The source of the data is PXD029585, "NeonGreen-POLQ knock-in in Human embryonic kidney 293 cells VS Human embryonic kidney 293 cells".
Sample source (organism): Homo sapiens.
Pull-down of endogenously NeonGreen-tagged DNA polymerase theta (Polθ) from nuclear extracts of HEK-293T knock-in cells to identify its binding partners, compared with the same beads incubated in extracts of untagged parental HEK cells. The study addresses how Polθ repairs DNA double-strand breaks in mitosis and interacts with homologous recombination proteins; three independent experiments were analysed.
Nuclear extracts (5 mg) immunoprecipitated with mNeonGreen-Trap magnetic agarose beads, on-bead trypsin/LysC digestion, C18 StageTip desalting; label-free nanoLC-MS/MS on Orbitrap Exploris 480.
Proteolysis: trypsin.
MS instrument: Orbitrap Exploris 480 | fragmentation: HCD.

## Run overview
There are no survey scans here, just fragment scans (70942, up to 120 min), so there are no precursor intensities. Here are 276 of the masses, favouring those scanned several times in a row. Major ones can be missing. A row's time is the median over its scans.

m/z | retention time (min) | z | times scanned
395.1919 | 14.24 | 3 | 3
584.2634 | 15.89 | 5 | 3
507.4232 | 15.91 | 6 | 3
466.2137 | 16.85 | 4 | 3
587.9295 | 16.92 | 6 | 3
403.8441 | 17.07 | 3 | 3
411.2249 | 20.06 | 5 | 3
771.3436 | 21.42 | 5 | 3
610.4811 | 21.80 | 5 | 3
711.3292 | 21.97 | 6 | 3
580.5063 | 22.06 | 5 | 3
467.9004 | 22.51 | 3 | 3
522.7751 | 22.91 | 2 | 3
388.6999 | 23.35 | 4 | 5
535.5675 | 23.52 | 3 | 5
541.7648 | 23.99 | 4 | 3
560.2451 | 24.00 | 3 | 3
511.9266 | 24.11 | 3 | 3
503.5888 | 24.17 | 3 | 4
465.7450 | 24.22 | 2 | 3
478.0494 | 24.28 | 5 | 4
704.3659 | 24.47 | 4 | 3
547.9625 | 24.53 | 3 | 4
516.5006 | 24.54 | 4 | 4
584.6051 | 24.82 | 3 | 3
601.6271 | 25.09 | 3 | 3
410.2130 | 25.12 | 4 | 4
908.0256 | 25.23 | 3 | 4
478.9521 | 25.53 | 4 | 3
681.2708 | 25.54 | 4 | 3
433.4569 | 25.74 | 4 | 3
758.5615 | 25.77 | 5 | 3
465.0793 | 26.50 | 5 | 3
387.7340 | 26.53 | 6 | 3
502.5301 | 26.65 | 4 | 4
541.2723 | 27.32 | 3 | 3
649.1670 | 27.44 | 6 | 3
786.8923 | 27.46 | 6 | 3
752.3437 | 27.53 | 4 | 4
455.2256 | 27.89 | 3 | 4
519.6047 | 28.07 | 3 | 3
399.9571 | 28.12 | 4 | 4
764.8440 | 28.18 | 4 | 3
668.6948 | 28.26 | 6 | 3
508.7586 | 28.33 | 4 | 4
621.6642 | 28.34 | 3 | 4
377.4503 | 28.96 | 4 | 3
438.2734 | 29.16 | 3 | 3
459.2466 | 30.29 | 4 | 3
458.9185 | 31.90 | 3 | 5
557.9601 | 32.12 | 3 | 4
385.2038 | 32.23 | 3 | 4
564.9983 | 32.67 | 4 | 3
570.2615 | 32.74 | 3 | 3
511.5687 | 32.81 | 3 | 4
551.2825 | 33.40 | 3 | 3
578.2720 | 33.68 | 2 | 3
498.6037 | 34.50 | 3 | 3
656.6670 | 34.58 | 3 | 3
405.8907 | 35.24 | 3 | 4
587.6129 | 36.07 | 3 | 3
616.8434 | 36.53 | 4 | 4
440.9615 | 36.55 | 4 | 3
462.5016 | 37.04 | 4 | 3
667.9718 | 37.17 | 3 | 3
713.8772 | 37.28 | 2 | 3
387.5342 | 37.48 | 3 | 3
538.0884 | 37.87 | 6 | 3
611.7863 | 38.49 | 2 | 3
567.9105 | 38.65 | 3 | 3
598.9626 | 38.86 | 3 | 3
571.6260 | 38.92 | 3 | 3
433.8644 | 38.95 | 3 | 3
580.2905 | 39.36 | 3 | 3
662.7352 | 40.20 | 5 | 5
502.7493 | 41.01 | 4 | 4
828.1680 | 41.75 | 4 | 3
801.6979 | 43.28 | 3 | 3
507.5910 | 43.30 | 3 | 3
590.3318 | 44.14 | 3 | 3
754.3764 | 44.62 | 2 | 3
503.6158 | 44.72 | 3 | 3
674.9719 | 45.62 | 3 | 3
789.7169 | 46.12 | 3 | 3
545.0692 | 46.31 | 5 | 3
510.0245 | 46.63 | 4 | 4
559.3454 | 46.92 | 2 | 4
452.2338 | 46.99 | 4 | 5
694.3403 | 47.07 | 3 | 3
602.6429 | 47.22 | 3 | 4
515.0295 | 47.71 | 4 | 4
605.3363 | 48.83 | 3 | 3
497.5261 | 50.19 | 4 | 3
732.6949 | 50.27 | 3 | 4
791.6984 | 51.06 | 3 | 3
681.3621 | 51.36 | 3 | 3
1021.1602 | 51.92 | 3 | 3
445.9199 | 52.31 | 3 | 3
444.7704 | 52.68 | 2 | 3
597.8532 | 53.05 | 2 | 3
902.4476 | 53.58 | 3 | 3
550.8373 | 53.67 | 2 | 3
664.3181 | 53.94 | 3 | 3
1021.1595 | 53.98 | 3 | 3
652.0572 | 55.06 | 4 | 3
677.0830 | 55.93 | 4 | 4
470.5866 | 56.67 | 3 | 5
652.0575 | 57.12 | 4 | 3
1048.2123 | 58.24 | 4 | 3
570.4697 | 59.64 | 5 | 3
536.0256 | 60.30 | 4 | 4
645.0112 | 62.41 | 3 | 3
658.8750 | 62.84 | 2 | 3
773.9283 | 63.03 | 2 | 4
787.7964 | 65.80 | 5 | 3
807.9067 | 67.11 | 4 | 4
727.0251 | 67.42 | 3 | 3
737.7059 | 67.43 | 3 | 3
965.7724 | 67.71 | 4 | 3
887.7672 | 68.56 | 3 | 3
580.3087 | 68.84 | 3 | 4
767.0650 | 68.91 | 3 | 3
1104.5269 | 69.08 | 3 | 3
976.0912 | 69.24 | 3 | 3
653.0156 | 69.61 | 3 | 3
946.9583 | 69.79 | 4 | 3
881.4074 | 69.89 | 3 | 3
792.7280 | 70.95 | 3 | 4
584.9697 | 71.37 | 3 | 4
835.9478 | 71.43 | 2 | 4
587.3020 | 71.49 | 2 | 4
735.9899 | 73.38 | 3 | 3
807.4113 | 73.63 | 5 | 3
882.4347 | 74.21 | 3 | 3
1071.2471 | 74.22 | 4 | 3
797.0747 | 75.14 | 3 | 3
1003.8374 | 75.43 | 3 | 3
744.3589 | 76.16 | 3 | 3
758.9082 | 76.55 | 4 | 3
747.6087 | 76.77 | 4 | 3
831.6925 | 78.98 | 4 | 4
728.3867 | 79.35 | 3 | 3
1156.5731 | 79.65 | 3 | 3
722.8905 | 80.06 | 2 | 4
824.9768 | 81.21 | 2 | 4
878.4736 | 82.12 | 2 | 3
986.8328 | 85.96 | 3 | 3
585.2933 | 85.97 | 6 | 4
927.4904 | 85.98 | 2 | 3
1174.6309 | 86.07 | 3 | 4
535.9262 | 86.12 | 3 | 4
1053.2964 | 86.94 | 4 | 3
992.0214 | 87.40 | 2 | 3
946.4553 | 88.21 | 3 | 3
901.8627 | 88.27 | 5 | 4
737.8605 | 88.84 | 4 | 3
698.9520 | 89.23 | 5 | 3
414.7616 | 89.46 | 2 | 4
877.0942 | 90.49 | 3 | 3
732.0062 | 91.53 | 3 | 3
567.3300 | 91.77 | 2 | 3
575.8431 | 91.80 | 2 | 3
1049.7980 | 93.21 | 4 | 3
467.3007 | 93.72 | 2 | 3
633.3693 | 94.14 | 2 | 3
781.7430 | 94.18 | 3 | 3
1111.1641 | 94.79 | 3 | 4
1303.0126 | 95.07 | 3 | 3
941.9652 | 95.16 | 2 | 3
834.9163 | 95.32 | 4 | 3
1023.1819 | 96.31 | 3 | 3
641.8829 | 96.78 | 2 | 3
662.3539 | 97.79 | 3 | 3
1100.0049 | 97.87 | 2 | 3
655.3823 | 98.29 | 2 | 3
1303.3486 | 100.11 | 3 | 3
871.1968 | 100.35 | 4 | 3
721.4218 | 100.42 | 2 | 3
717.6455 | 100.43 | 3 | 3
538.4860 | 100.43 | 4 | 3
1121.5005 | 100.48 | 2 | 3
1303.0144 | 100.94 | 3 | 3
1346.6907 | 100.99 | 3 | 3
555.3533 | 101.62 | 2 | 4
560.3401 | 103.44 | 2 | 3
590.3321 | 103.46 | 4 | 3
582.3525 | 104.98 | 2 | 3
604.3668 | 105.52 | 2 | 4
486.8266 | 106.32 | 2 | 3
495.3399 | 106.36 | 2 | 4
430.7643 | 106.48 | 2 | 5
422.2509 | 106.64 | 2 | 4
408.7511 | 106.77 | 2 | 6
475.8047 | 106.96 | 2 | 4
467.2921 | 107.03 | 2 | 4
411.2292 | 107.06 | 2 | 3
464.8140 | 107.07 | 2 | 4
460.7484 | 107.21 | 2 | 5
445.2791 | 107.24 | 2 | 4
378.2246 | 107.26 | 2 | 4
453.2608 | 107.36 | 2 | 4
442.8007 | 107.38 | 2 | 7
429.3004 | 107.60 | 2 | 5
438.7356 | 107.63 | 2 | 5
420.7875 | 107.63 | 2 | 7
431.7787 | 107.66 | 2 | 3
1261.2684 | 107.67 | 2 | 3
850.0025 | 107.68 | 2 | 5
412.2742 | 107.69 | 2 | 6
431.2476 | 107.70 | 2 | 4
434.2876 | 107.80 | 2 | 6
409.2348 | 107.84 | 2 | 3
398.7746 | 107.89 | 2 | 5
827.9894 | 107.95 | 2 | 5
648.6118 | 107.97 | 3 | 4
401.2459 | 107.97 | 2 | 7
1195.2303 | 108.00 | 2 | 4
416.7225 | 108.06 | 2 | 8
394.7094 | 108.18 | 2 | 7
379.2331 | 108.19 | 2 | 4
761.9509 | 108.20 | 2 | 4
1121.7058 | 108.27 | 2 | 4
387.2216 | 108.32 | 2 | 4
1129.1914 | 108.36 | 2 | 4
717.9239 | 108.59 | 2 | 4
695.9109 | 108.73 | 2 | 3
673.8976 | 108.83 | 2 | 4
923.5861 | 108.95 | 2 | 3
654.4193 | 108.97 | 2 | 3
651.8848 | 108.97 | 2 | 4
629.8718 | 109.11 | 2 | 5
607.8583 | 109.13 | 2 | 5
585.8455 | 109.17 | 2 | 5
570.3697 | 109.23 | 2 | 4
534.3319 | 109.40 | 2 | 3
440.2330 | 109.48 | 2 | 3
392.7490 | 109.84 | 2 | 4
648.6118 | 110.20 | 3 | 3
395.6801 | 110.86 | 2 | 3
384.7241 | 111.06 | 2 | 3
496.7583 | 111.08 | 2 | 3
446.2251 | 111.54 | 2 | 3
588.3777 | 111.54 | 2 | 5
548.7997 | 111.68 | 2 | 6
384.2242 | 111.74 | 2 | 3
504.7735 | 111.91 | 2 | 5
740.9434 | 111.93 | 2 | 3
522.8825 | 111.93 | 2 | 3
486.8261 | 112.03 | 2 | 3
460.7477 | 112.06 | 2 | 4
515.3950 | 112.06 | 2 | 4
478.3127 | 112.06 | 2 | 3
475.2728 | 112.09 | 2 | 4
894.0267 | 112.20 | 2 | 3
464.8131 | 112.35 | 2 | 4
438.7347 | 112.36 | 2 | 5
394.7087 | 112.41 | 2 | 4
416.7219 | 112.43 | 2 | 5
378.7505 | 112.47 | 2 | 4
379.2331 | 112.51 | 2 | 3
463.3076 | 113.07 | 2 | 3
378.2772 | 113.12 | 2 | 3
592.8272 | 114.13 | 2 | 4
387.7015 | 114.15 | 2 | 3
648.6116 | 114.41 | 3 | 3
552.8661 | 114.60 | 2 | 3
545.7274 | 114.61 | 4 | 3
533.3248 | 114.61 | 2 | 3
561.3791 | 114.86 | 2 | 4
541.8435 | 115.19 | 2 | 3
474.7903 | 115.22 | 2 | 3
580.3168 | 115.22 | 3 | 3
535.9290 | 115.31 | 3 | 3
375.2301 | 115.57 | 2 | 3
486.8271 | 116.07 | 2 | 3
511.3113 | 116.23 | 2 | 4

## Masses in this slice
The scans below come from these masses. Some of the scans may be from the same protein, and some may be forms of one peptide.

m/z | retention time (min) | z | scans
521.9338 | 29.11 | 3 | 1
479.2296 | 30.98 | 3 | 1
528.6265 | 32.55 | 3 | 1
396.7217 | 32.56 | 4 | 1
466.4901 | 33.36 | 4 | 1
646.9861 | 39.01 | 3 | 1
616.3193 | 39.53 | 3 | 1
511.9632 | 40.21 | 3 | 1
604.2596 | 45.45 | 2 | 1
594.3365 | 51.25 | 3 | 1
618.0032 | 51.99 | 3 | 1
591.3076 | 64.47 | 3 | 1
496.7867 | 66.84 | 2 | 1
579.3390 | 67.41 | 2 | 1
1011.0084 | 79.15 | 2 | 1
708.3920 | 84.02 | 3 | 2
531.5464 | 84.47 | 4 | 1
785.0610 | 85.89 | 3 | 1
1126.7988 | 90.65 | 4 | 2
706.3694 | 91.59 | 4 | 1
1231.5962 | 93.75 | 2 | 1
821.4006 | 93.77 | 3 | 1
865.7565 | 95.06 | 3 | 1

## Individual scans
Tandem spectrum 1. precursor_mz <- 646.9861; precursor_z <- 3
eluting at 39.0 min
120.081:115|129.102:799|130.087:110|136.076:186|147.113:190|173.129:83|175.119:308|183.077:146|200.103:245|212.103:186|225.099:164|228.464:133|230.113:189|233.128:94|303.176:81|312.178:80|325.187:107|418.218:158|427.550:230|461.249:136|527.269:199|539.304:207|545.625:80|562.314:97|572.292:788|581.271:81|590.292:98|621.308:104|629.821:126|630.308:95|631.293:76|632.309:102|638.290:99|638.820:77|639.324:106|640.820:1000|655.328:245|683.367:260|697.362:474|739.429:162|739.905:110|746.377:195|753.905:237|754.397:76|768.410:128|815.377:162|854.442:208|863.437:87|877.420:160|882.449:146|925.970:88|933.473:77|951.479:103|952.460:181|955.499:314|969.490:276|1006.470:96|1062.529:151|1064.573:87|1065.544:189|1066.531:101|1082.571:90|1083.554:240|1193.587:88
Peptide: AQLQQHNLEMVGEGTRQ 0.90
Source protein: Upstream stimulatory factor 2 (USF2, Q15853)
Peak identities:
b2-NH3 183.077
b2 200.103
y2 303.176
y4 461.249
y5 590.292
y7 746.377
y8 877.420
b8 933.473
y9 1006.470
b9 1062.529
b10 1193.587

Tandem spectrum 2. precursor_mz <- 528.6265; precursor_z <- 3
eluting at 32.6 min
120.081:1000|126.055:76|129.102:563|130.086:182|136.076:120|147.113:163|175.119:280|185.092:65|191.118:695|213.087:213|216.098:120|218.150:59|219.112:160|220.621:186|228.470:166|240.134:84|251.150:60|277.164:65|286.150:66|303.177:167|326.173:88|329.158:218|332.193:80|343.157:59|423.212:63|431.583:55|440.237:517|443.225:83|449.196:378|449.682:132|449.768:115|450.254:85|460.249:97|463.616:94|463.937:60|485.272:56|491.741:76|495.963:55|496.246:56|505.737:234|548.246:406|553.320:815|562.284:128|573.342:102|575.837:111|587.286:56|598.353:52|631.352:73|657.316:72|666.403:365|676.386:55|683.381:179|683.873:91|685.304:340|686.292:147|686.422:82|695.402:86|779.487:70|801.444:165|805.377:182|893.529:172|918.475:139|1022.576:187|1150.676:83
Peptide: AFSQKENLIIHQR 0.99
Source protein: Zinc finger protein 260 (ZNF260, Q3ZCT1)
Peak identities:
immonium F 120.081
y1 175.119
a2 191.118
int. SQ 216.098
b2 219.112
y3(2+) 220.621
int. IH 251.150
y4(2+) 277.164
y2-NH3 286.150
y2 303.177
y3-NH3 423.212
y3 440.237
int. KENL 485.272
y4 553.320
y9(2+) 575.837
y10-NH3(2+) 631.352
y5 666.403
y11(2+) 683.381
y6 779.487
b7 805.377
y7 893.529
b8 918.475
y8 1022.576
y9 1150.676

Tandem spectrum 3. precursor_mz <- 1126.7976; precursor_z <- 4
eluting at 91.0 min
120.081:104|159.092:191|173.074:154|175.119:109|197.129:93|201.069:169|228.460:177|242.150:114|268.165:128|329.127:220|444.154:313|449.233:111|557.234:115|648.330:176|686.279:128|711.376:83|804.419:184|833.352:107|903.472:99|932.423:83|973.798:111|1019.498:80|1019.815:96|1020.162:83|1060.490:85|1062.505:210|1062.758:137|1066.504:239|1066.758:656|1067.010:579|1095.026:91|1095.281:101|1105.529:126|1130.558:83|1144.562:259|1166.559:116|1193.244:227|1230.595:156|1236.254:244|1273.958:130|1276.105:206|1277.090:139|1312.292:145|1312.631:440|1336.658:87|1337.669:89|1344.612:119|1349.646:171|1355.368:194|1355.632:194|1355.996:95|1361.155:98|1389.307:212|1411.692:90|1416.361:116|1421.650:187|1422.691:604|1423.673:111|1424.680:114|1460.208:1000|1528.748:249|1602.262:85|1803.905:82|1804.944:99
Peptide: no confident match

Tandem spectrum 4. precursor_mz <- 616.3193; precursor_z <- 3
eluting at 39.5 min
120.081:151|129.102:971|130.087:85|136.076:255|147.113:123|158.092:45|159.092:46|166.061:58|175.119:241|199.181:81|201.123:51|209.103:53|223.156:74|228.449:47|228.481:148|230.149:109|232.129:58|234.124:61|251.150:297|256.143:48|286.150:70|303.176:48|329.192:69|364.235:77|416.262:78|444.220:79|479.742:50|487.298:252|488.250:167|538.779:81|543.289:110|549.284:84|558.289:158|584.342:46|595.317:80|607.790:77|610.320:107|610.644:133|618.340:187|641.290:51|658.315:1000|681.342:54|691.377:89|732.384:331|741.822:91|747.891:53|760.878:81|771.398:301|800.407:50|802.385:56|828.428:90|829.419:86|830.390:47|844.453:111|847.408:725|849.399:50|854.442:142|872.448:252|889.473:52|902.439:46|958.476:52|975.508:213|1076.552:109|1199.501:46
Peptide: RETGVDLTKDNMALQR 0.99
Source protein: Stress-70 protein, mitochondrial (HSPA9, P38646)
Peak identities:
y1-NH3 158.092
y1 175.119
int. TK 230.149
b2 286.150
y2 303.176
y3 416.262
b4 444.220
y8-NH3(2+) 479.742
y4 487.298
y8(2+) 488.250
y9(2+) 538.779
b5 543.289
b10-H2O(2+) 549.284
b10(2+) 558.289
y10(2+) 595.317
prec-H2O(3+) 610.320
prec-NH3(3+) 610.644
y5 618.340
b6-NH3 641.290
b6 658.315
y6 732.384
b7 771.398
y7-NH3 830.390
a8 844.453
y7 847.408
b8-H2O 854.442
b8 872.448
y8-NH3 958.476
y8 975.508
y9 1076.552

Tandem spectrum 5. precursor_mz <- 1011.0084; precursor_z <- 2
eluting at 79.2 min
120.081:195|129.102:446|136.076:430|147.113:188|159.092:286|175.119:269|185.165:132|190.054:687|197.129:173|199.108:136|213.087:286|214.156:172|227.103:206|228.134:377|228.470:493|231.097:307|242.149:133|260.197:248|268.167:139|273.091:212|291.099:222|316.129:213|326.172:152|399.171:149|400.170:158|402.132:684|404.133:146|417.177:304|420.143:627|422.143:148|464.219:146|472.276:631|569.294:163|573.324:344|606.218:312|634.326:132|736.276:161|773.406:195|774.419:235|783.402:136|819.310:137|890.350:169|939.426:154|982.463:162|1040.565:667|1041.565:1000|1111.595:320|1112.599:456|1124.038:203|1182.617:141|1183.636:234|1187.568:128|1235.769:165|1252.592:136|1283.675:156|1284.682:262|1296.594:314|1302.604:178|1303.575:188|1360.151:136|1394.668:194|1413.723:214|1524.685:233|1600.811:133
Peptide: GAVVGIDLGTTNSCVAVMEGK 0.90
Source protein: Stress-70 protein, mitochondrial (HSPA9, P38646)
Peak identities:
y1-H2O 129.102
y1 147.113
b3 228.134
y4 464.219
y6 634.326
y13 1296.594
y15 1524.685

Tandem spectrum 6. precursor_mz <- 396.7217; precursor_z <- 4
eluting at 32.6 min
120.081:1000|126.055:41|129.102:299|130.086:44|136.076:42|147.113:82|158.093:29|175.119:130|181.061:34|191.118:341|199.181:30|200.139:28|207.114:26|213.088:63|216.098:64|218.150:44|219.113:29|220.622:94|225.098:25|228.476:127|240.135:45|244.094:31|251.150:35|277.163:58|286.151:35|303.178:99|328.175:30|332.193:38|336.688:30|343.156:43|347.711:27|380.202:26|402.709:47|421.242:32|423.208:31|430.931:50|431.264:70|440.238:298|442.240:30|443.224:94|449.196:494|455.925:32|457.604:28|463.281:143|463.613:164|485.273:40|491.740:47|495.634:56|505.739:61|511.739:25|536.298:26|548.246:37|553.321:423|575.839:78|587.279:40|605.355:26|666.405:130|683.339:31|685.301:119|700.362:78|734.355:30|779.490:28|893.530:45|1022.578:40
The same neutral mass as scan 2, in a different charge state and at about the same time. Shared peaks include scan 2's y3(2+), y4, y4(2+), y5, y6, y7, y8 and y9(2+).
Peptide: AFSQKENLIIHQR 0.99
Source protein: Zinc finger protein 260 (ZNF260, Q3ZCT1)
Peak identities:
immonium F 120.081
y1-NH3 158.093
y1 175.119
a2 191.118
int. SQ 216.098
b2 219.113
y3(2+) 220.622
int. EN 244.094
int. IH 251.150
y4(2+) 277.163
y2-NH3 286.151
y2 303.178
y3-NH3 423.208
y3 440.238
y11(3+) 455.925
int. KENL 485.273
y4-NH3 536.298
y4 553.321
y9(2+) 575.839
y5 666.405
y6 779.490
y7 893.530
y8 1022.578

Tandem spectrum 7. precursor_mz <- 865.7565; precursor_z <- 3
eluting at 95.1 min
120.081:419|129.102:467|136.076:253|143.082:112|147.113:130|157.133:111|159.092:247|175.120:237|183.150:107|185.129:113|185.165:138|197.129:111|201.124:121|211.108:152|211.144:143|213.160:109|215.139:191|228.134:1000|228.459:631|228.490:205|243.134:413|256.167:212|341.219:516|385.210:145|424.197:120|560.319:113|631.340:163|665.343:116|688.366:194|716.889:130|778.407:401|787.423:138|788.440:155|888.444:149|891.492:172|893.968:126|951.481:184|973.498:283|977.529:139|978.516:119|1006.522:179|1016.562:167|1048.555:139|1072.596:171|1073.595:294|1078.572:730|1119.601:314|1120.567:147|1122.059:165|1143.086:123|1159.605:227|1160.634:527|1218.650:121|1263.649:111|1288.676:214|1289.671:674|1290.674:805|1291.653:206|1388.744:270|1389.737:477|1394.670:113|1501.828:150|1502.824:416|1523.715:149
Peptide: AALELEMWKEMQEDIFENQLK 0.99
Source protein: Centrosomal protein of 120 kDa (CEP120, Q8N960)
Peak identities:
immonium F 120.081
y1-H2O 129.102
b2 143.082
y1 147.113
immonium W 159.092
b3 256.167
b4 385.210
y5 631.340
y6 778.407
y7 891.492
y8 1006.522
y11 1394.670
y12 1523.715

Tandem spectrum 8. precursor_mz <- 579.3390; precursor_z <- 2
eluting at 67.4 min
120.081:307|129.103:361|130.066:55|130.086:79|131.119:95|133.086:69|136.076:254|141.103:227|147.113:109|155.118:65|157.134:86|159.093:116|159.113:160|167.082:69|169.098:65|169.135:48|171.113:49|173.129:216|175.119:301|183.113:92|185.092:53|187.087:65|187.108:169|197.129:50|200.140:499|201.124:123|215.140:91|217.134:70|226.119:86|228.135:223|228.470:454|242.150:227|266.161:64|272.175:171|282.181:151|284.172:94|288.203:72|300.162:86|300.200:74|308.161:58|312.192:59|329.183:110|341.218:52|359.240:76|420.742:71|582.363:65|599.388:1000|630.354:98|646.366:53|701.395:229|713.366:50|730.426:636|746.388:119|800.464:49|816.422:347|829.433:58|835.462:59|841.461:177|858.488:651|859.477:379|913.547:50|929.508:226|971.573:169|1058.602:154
Peptide: VSIQMPTIIR 0.99
Source protein: Zinc finger protein 260 (ZNF260, Q3ZCT1)
Peak identities:
a2 159.113
b2-H2O 169.098
y1 175.119
b2 187.108
b3-H2O 282.181
y2 288.203
y5(2+) 300.200
int. PTI 312.192
int. SIQ 329.183
y7-H2O(2+) 420.742
y5-NH3 582.363
y5 599.388
y6 730.426
y7-NH3 841.461
y7 858.488
y8 971.573
y9 1058.602

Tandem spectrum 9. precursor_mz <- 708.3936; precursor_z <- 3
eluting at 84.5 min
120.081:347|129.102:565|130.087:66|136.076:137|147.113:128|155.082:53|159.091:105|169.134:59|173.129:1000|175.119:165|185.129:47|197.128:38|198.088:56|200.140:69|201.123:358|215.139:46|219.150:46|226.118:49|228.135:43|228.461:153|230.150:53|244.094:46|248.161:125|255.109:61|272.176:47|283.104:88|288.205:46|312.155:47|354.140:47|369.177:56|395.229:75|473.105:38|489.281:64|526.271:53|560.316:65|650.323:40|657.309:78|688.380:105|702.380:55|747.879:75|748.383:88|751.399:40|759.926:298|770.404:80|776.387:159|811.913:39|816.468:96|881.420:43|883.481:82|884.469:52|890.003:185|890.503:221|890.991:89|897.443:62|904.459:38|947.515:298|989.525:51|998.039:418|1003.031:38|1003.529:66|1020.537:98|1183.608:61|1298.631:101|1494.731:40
Peptide: KTDFIPYRDSVLTWLLR 0.99
Source protein: Kinesin-like protein KIF1B (KIF1B, O60333) (or a close relative)
Peak identities:
immonium F 120.081
immonium Y 136.076
immonium W 159.091
y1 175.119
b2 230.150
y2 288.205
b6 702.380
y12(2+) 759.926
y13(2+) 816.468
y14(2+) 890.003
y14(2+) 13C 890.503
y15(2+) 947.515
y16-NH3(2+) 989.525
y16(2+) 998.039
b8-H2O 1003.529
Probably mixed in: SLEGGGAGPVDYHLLMMFTK (3+, m/z 708.35): y1 147.113, b2 201.123, y2 248.161, y3 395.229, y4 526.271, y5 657.309, y7 883.481, y8 1020.537, y9 1183.608, y10 1298.631

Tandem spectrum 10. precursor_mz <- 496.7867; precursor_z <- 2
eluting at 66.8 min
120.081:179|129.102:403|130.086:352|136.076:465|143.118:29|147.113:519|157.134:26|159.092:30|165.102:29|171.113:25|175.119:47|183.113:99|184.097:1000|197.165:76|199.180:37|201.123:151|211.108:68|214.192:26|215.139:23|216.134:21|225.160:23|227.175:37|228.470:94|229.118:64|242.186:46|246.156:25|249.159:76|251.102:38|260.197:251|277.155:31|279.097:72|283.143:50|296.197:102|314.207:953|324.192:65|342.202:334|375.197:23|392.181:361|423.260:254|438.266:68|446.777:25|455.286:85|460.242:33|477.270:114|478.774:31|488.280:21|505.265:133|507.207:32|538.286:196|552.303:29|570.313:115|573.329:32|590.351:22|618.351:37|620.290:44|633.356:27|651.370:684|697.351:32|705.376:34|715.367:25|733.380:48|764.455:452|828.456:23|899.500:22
Peptide: DLLIEVYK 0.98
Source protein: Cyclic AMP-dependent transcription factor ATF-5 (ATF5, Q9Y2D1)
Peak identities:
y1-H2O 129.102
y1-NH3 130.086
immonium Y 136.076
y1 147.113
int. LL-CO 199.180
a2 201.123
b2-H2O 211.108
int. LL 227.175
b2 229.118
a3 314.207
b3-H2O 324.192
b3 342.202
int. EVY 392.181
b4 455.286
int. IEVY 505.265
y4 538.286
y5-H2O 633.356
y5 651.370
y6 764.455
b7-H2O 828.456

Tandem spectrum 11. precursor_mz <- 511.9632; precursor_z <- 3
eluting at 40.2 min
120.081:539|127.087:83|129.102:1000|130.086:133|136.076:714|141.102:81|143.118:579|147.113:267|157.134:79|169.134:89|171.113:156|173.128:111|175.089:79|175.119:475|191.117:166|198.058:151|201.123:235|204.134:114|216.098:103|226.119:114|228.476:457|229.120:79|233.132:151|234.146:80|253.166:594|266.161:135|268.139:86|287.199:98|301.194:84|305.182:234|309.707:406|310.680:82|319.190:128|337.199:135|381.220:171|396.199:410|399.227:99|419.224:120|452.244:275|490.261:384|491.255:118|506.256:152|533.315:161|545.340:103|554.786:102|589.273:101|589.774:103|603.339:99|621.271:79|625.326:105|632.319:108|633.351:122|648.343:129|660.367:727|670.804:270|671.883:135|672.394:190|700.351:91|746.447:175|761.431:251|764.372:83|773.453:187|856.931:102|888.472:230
Peptide: HKAPVIDIGIANTGK 0.99
Source protein: Transducin beta-like protein 2 (TBL2, Q9Y4P3)
Peak identities:
y1-H2O 129.102
y1-NH3 130.086
y1 147.113
y2 204.134
b2 266.161
y3 305.182
b3-H2O 319.190
b3 337.199
b7(2+) 381.220
int. IDIG 399.227
y4 419.224
y5 490.261
b5 533.315
y6 603.339
y7 660.367
b7 761.431
y8 773.453
y9 888.472

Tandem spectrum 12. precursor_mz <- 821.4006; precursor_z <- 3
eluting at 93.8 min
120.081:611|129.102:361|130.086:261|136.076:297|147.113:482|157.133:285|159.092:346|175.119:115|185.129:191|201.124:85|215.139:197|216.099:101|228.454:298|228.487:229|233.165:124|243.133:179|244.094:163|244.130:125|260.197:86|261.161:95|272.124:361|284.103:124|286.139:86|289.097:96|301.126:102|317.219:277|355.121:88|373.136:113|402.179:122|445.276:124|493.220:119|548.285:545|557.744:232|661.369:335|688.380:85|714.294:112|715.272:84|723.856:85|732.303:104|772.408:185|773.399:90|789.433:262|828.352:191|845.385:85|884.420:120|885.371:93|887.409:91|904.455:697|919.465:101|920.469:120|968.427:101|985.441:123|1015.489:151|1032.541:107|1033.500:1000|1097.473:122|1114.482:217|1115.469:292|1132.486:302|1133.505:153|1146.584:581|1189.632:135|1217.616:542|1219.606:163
Peptide: WNTDNTLGTEIAIEDQICQGLK 0.99
Source protein: Non-selective voltage-gated ion channel VDAC2 (VDAC2, P45880)
Peak identities:
y1-H2O 129.102
y1-NH3 130.086
y1 147.113
int. IA-CO 157.133
immonium W 159.092
int. IA 185.129
int. TL 215.139
int. NT 216.099
int. EI 243.133
int. DQ 244.094
y2 260.197
b2-NH3 284.103
int. CQG 289.097
b2 301.126
y3 317.219
int. EDQ 373.136
b3 402.179
y4 445.276
y5 548.285
y6 661.369
b6-H2O 714.294
b6-NH3 715.272
b6 732.303
y7-NH3 772.408
y7 789.433
b7-NH3 828.352
b7 845.385
b8-NH3 885.371
y8 904.455
b9-H2O 985.441
y9-H2O 1015.489
y9 1033.500
b10-H2O 1114.482
b10-NH3 1115.469
b10 1132.486
y10 1146.584
y11 1217.616

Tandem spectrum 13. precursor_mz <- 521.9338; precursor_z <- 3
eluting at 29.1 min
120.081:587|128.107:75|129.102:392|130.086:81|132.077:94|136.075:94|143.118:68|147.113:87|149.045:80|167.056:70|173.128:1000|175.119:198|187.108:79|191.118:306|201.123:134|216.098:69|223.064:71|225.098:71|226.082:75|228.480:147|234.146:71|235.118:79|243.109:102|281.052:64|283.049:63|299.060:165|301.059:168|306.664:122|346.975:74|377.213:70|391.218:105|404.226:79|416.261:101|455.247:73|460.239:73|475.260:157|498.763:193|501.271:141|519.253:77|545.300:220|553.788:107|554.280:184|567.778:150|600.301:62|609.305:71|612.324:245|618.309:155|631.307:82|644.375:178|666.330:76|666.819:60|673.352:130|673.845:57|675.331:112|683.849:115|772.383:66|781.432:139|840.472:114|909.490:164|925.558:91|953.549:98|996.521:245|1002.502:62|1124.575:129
Peptide: VSLEPHQGPGTPESK with an M+1 precursor 0.90
Source protein: Nuclear mitotic apparatus protein 1 (NUMA1, Q14980)
Peak identities:
y1-H2O 129.102
y1-NH3 130.086
y1 147.113
b2 187.108
y2 234.146
y4 460.239
y10(2+) 519.253
y11(2+) 567.778
y6-H2O 600.301
y6 618.309
y8 772.383
b10 1002.502
Probably mixed in: GIGRGTVQALHATGAR (3+, m/z 522.29): y1 175.119, y4 404.226, y5 475.260, y6 612.324, b9 840.472, b10 953.549

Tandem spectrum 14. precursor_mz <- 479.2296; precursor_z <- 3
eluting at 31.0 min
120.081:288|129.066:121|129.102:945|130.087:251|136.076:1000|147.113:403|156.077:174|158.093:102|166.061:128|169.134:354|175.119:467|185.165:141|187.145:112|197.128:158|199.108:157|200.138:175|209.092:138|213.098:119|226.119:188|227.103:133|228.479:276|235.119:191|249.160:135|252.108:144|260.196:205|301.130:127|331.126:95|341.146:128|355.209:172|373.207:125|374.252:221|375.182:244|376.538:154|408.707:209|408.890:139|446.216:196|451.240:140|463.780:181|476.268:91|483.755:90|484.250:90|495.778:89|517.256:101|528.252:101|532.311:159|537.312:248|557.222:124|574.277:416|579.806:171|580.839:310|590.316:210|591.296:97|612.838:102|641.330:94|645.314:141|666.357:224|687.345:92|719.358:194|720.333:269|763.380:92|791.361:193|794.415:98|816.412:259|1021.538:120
Peptide: TGRFEEAAGAAPCR 0.99
Source protein: Transducin beta-like protein 2 (TBL2, Q9Y4P3)
Peak identities:
immonium F 120.081
b3(2+) 158.093
y1 175.119
y3 375.182
y4 446.216
y5 517.256
y6 574.277
y7 645.314
b6 720.333
Probably mixed in: LYHNLQEYAKR (3+, m/z 478.92): y3 374.252, y4 537.312, y5 666.357, y6 794.415, y8 1021.538

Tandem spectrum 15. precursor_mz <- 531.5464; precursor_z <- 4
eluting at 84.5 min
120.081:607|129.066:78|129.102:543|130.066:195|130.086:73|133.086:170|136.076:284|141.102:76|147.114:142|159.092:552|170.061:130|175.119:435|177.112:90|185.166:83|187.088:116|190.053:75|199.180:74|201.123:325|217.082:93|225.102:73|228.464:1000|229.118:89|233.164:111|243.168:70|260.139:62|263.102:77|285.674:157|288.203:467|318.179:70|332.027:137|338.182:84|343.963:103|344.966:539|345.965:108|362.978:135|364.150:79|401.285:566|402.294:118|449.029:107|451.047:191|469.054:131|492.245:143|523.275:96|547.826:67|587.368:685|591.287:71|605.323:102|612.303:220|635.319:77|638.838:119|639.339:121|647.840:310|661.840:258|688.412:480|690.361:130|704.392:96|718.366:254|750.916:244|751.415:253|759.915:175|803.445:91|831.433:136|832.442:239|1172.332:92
Same neutral mass as scan 9, at another charge and at about the same time. Shared peaks include that scan's y1, y2 and y12(2+).
Peptide: KTDFIPYRDSVLTWLLR 0.99
Source protein: Kinesin-like protein KIF1B (KIF1B, O60333) (or a close relative)
Peak identities:
immonium F 120.081
immonium Y 136.076
immonium W 159.092
y1 175.119
int. TD 217.082
int. DF 263.102
y4-NH3(2+) 285.674
y2 288.203
int. TDF 364.150
y3 401.285
b4 492.245
y4 587.368
b5 605.323
b10(2+) 612.303
b11(2+) 661.840
y5 688.412
y12-H2O(2+) 750.916
y12-NH3(2+) 751.415
y12(2+) 759.915

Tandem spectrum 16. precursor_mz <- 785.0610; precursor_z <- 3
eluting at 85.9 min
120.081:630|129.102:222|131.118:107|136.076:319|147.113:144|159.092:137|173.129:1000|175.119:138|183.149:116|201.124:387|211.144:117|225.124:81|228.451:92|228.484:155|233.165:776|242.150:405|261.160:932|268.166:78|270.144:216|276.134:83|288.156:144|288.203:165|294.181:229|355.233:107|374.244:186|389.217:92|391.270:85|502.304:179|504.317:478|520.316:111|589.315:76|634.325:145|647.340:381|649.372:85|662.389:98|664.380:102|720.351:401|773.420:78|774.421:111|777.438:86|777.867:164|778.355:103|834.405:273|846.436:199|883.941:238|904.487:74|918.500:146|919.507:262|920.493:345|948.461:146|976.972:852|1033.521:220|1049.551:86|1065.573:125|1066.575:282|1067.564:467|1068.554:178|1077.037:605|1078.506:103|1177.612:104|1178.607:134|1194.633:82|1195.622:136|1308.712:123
Peptide: SLSLGEVLDGDRMAESLYEIR 0.99
Source protein: Transmembrane 9 superfamily member 1 (TM9SF1, O15321)
Peak identities:
immonium Y 136.076
a2 173.129
y1 175.119
b2 201.124
b3-H2O 270.144
b3 288.156
y2 288.203
y10(2+) 634.325
y12(2+) 720.351
y13(2+) 777.867
y14(2+) 834.405
y15(2+) 883.941
y16(2+) 948.461
y17(2+) 976.972
y18(2+) 1033.521
y19(2+) 1077.037

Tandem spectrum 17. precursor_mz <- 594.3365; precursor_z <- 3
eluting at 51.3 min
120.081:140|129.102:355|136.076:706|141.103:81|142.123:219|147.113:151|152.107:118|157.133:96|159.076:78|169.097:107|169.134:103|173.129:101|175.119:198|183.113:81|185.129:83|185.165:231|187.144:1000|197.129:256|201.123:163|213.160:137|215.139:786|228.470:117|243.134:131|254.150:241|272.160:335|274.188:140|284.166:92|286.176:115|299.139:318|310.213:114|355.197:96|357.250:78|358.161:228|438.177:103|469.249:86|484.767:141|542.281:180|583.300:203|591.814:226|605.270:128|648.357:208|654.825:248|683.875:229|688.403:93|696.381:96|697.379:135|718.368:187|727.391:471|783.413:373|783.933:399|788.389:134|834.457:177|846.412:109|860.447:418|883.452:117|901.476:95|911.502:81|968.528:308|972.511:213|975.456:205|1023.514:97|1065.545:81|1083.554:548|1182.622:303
Peptide: LTLSALVDGKSINAGGHK 0.99
Source protein: Non-selective voltage-gated ion channel VDAC2 (VDAC2, P45880)
Peak identities:
y1-H2O 129.102
y1 147.113
int. AL-CO 157.133
int. SA 159.076
int. LS-CO 173.129
int. LS-H2O 183.113
int. AL 185.129
int. LV-CO 185.165
a2 187.144
b2-H2O 197.129
int. LS 201.123
int. LV 213.160
b2 215.139
int. LSA-H2O 254.150
int. LSA 272.160
b3-H2O 310.213
y5 469.249
y10(2+) 484.767
y11(2+) 542.281
y6 583.300
y12(2+) 591.814
y13(2+) 648.357
y14(2+) 683.875
y7 696.381
y15(2+) 727.391
y8 783.413
y16(2+) 783.933
y17(2+) 834.457
y9 911.502
y10 968.528
y11-H2O 1065.545
y11 1083.554
y12 1182.622
Probably mixed in: TIALNGVEDVR (2+, m/z 593.83): y1 175.119, y2 274.188, b3 286.176, y7 788.389, y8 901.476, y9 972.511

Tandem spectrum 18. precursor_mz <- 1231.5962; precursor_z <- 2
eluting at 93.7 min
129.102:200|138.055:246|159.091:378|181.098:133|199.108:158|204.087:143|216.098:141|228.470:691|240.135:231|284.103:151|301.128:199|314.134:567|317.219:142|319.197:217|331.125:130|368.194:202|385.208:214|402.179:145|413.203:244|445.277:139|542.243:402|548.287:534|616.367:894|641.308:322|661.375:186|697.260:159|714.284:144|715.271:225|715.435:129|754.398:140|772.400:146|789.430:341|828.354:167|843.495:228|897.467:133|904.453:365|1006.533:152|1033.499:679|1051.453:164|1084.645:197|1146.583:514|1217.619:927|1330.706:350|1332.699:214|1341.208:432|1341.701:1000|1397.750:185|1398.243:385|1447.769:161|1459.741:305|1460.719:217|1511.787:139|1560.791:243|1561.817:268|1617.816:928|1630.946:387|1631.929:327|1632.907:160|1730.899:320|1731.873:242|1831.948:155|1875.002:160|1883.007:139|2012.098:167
Same neutral mass as scan 12, in a different charge state and at about the same time. Recurring here: that scan's y4, y5, y6, y7, y8, y9, y10 and y11.
Peptide: WNTDNTLGTEIAIEDQICQGLK 0.99
Source protein: Non-selective voltage-gated ion channel VDAC2 (VDAC2, P45880)
Peak identities:
y1-H2O 129.102
immonium W 159.091
int. NT 216.098
b2-NH3 284.103
b2 301.128
y3 317.219
int. NTD 331.125
b3 402.179
y4 445.277
y5 548.287
y6 661.375
b6-H2O 714.284
b6-NH3 715.271
y7-NH3 772.400
y7 789.430
b7-NH3 828.354
y8 904.453
y9 1033.499
y10 1146.583
y11 1217.619
y12 1330.706
y13 1459.741
y14 1560.791
y15 1617.816
y16 1730.899
y17 1831.948

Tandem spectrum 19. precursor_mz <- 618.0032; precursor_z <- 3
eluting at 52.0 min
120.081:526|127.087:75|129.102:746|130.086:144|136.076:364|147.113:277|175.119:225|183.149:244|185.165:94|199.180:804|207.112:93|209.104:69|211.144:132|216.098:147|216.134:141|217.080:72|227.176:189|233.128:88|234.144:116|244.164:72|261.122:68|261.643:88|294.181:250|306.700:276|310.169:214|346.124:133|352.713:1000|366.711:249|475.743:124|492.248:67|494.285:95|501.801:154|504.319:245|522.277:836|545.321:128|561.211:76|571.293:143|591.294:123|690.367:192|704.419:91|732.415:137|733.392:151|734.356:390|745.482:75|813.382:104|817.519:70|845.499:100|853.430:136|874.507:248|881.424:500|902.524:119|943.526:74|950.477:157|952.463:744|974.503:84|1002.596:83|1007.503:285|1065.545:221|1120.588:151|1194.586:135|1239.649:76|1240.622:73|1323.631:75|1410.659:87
Peptide: VREHPLLGPYVEDLSK 0.99
Source protein: Kinesin-like protein KIF1B (KIF1B, O60333) (or a close relative)
Peak identities:
b2-NH3(2+) 120.081
y1-H2O 129.102
y1-NH3 130.086
immonium Y 136.076
y1 147.113
y2-H2O 216.134
y2 234.144
b4(2+) 261.643
b5(2+) 310.169
b6(2+) 366.711
y8(2+) 475.743
a4 494.285
b4 522.277
y5 591.294
y6 690.367
a6 704.419
b6 732.415
b7 845.499
y7 853.430
b8 902.524
y8 950.477
y9 1007.503
y10 1120.588
Probably mixed in: FSKEQLPIFK (2+, m/z 618.85): y2 294.181, b4 492.248, y4 504.319, b6 733.392, y7 874.507, b8 943.526, y8 1002.596

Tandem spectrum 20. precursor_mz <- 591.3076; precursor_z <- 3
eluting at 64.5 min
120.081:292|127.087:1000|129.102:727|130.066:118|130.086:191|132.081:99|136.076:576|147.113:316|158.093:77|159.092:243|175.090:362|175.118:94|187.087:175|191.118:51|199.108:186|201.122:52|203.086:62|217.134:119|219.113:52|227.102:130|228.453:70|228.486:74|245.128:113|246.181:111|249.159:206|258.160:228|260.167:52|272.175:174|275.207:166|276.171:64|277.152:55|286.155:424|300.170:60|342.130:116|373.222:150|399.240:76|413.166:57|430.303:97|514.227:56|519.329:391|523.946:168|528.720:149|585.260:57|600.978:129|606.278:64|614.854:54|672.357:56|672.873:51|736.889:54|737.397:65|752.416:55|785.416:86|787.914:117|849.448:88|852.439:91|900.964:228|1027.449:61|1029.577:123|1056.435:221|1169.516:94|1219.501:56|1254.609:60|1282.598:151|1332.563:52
Peptide: AMPEDAKGQDWIALVK 0.99
Source protein: Isoform 2 of PHD finger protein 20-like protein 1 (PHF20L1, A8MW92-2)
Peak identities:
y1-H2O 129.102
y1-NH3 130.086
y1 147.113
immonium W 159.092
a2 175.090
b2 203.086
y2 246.181
y4 430.303
y14(3+) 523.946
y11(2+) 614.854
y13(2+) 736.889
y13(2+) 13C 737.397
y14(2+) 785.416
y9 1029.577

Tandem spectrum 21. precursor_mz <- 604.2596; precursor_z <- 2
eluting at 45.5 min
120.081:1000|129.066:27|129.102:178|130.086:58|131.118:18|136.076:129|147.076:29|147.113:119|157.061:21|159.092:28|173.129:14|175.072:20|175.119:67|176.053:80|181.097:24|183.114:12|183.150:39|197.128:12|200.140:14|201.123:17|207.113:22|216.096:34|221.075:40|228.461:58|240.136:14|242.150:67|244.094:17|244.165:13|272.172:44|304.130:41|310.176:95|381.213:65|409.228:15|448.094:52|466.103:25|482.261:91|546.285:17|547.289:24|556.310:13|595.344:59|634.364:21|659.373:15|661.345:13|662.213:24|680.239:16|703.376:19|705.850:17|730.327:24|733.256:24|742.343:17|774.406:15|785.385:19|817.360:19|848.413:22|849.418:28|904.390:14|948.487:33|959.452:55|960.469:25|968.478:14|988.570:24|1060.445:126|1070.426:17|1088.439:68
Peptide: no confident match

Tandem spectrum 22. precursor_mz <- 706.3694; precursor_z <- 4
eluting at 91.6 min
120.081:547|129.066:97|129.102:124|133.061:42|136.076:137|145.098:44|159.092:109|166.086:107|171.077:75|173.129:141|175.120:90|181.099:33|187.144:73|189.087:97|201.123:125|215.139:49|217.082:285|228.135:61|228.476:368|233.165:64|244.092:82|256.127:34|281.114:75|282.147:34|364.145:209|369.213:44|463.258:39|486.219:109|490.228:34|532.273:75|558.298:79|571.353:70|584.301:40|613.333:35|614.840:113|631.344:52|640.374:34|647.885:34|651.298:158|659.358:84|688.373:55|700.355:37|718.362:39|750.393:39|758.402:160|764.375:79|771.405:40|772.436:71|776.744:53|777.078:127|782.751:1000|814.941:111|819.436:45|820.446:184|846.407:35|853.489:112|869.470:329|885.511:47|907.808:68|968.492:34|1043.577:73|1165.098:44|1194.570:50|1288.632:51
Peptide: TDFIPYRDSVLTWLLRENLGGNSR 0.99
Source protein: Kinesin-like protein KIF1B (KIF1B, O60333) (or a close relative)
Peak identities:
immonium F 120.081
immonium Y 136.076
immonium W 159.092
y1 175.120
int. LT-CO 187.144
a2 189.087
int. LT 215.139
b2 217.082
int. NL 228.135
int. EN 244.092
b3 364.145
y5 490.228
y10(2+) 558.298
y11(2+) 614.840
y19(3+) 750.393
y13(2+) 758.402
y20(3+) 782.751
y14(2+) 814.941
y21(3+) 820.446
y8 846.407
y22(3+) 869.470
y23(3+) 907.808
y18(2+) 1043.577
y20-NH3(2+) 1165.098
b10 1194.570

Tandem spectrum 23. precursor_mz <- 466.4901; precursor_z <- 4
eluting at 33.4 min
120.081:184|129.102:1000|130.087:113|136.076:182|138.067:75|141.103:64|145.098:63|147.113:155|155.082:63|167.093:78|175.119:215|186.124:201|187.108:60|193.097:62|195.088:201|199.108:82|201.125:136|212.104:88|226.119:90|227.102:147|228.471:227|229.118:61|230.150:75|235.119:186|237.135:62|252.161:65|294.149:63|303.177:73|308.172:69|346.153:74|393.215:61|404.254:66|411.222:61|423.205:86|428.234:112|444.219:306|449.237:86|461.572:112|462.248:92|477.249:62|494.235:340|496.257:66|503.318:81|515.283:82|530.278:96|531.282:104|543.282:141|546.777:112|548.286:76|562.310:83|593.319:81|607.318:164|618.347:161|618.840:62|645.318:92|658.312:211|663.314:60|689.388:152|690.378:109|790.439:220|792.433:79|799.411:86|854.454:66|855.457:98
Relative to scan 4, the neutral mass is about 16.00 Da heavier. Shared peaks include that scan's b4, b5, b6, y1 and y2. Moved by the same mass, divided by the ion's charge: that scan's y8(2+) to 496.257, y9(2+) to 546.777.
Peptide: RETGVDLTKDNM[Oxidation]ALQR 0.90
Source protein: Stress-70 protein, mitochondrial (HSPA9, P38646)
Peak identities:
y1 175.119
y2 303.177
y7-H2O(2+) 423.205
b4 444.219
y8(2+) 496.257
b5 543.282
y9(2+) 546.777
b6 658.312

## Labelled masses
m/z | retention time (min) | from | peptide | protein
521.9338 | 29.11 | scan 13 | VSLEPHQGPGTPESK with an M+1 precursor | NUMA1
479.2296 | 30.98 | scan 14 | TGRFEEAAGAAPCR | TBL2
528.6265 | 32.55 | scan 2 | AFSQKENLIIHQR | ZNF260
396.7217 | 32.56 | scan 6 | AFSQKENLIIHQR | ZNF260
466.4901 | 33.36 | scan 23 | RETGVDLTKDNM[Oxidation]ALQR | HSPA9
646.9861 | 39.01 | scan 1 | AQLQQHNLEMVGEGTRQ | USF2
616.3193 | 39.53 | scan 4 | RETGVDLTKDNMALQR | HSPA9
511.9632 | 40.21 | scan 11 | HKAPVIDIGIANTGK | TBL2
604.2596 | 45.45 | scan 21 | not assigned | -
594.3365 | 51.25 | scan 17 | LTLSALVDGKSINAGGHK | VDAC2
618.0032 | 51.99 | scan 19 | VREHPLLGPYVEDLSK | KIF1B (or a close relative)
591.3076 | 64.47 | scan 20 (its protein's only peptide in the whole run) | AMPEDAKGQDWIALVK | PHF20L1 (rests on one peptide)
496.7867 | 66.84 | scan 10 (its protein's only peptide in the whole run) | DLLIEVYK | ATF5 (rests on one peptide)
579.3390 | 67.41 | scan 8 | VSIQMPTIIR | ZNF260
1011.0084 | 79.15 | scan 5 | GAVVGIDLGTTNSCVAVMEGK | HSPA9
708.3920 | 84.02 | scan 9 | KTDFIPYRDSVLTWLLR | KIF1B (or a close relative)
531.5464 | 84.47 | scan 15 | KTDFIPYRDSVLTWLLR | KIF1B (or a close relative)
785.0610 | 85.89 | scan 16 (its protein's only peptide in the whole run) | SLSLGEVLDGDRMAESLYEIR | TM9SF1 (rests on one peptide)
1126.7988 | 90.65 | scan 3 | not assigned | -
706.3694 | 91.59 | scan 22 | TDFIPYRDSVLTWLLRENLGGNSR | KIF1B (or a close relative)
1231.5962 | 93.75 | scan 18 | WNTDNTLGTEIAIEDQICQGLK | VDAC2
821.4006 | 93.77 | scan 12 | WNTDNTLGTEIAIEDQICQGLK | VDAC2
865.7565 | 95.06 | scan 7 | AALELEMWKEMQEDIFENQLK | CEP120

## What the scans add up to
- Scans 2, 6 and 8: 2 peptides of Zinc finger protein 260 (ZNF260, Q3ZCT1). These scans cover residues 116-125 and 200-212 of its 412 residues.
- Scans 4, 5 and 23: 2 peptides of Stress-70 protein, mitochondrial (HSPA9, P38646). These scans cover residues 53-73 and 292-307 of its 679 residues.
- Scans 9, 15, 19 and 22: 3 peptides of Kinesin-like protein KIF1B (KIF1B, O60333). These scans cover residues 168-183 and 300-324 of its 1816 residues. Each could also come from a close relative.
- Scans 11 and 14: 2 peptides of Transducin beta-like protein 2 (TBL2, Q9Y4P3). These scans cover residues 187-201 and 323-336 of its 447 residues.
- Scans 12, 17 and 18: 2 peptides of Non-selective voltage-gated ion channel VDAC2 (VDAC2, P45880). These scans cover residues 86-107 and 268-285 of its 294 residues.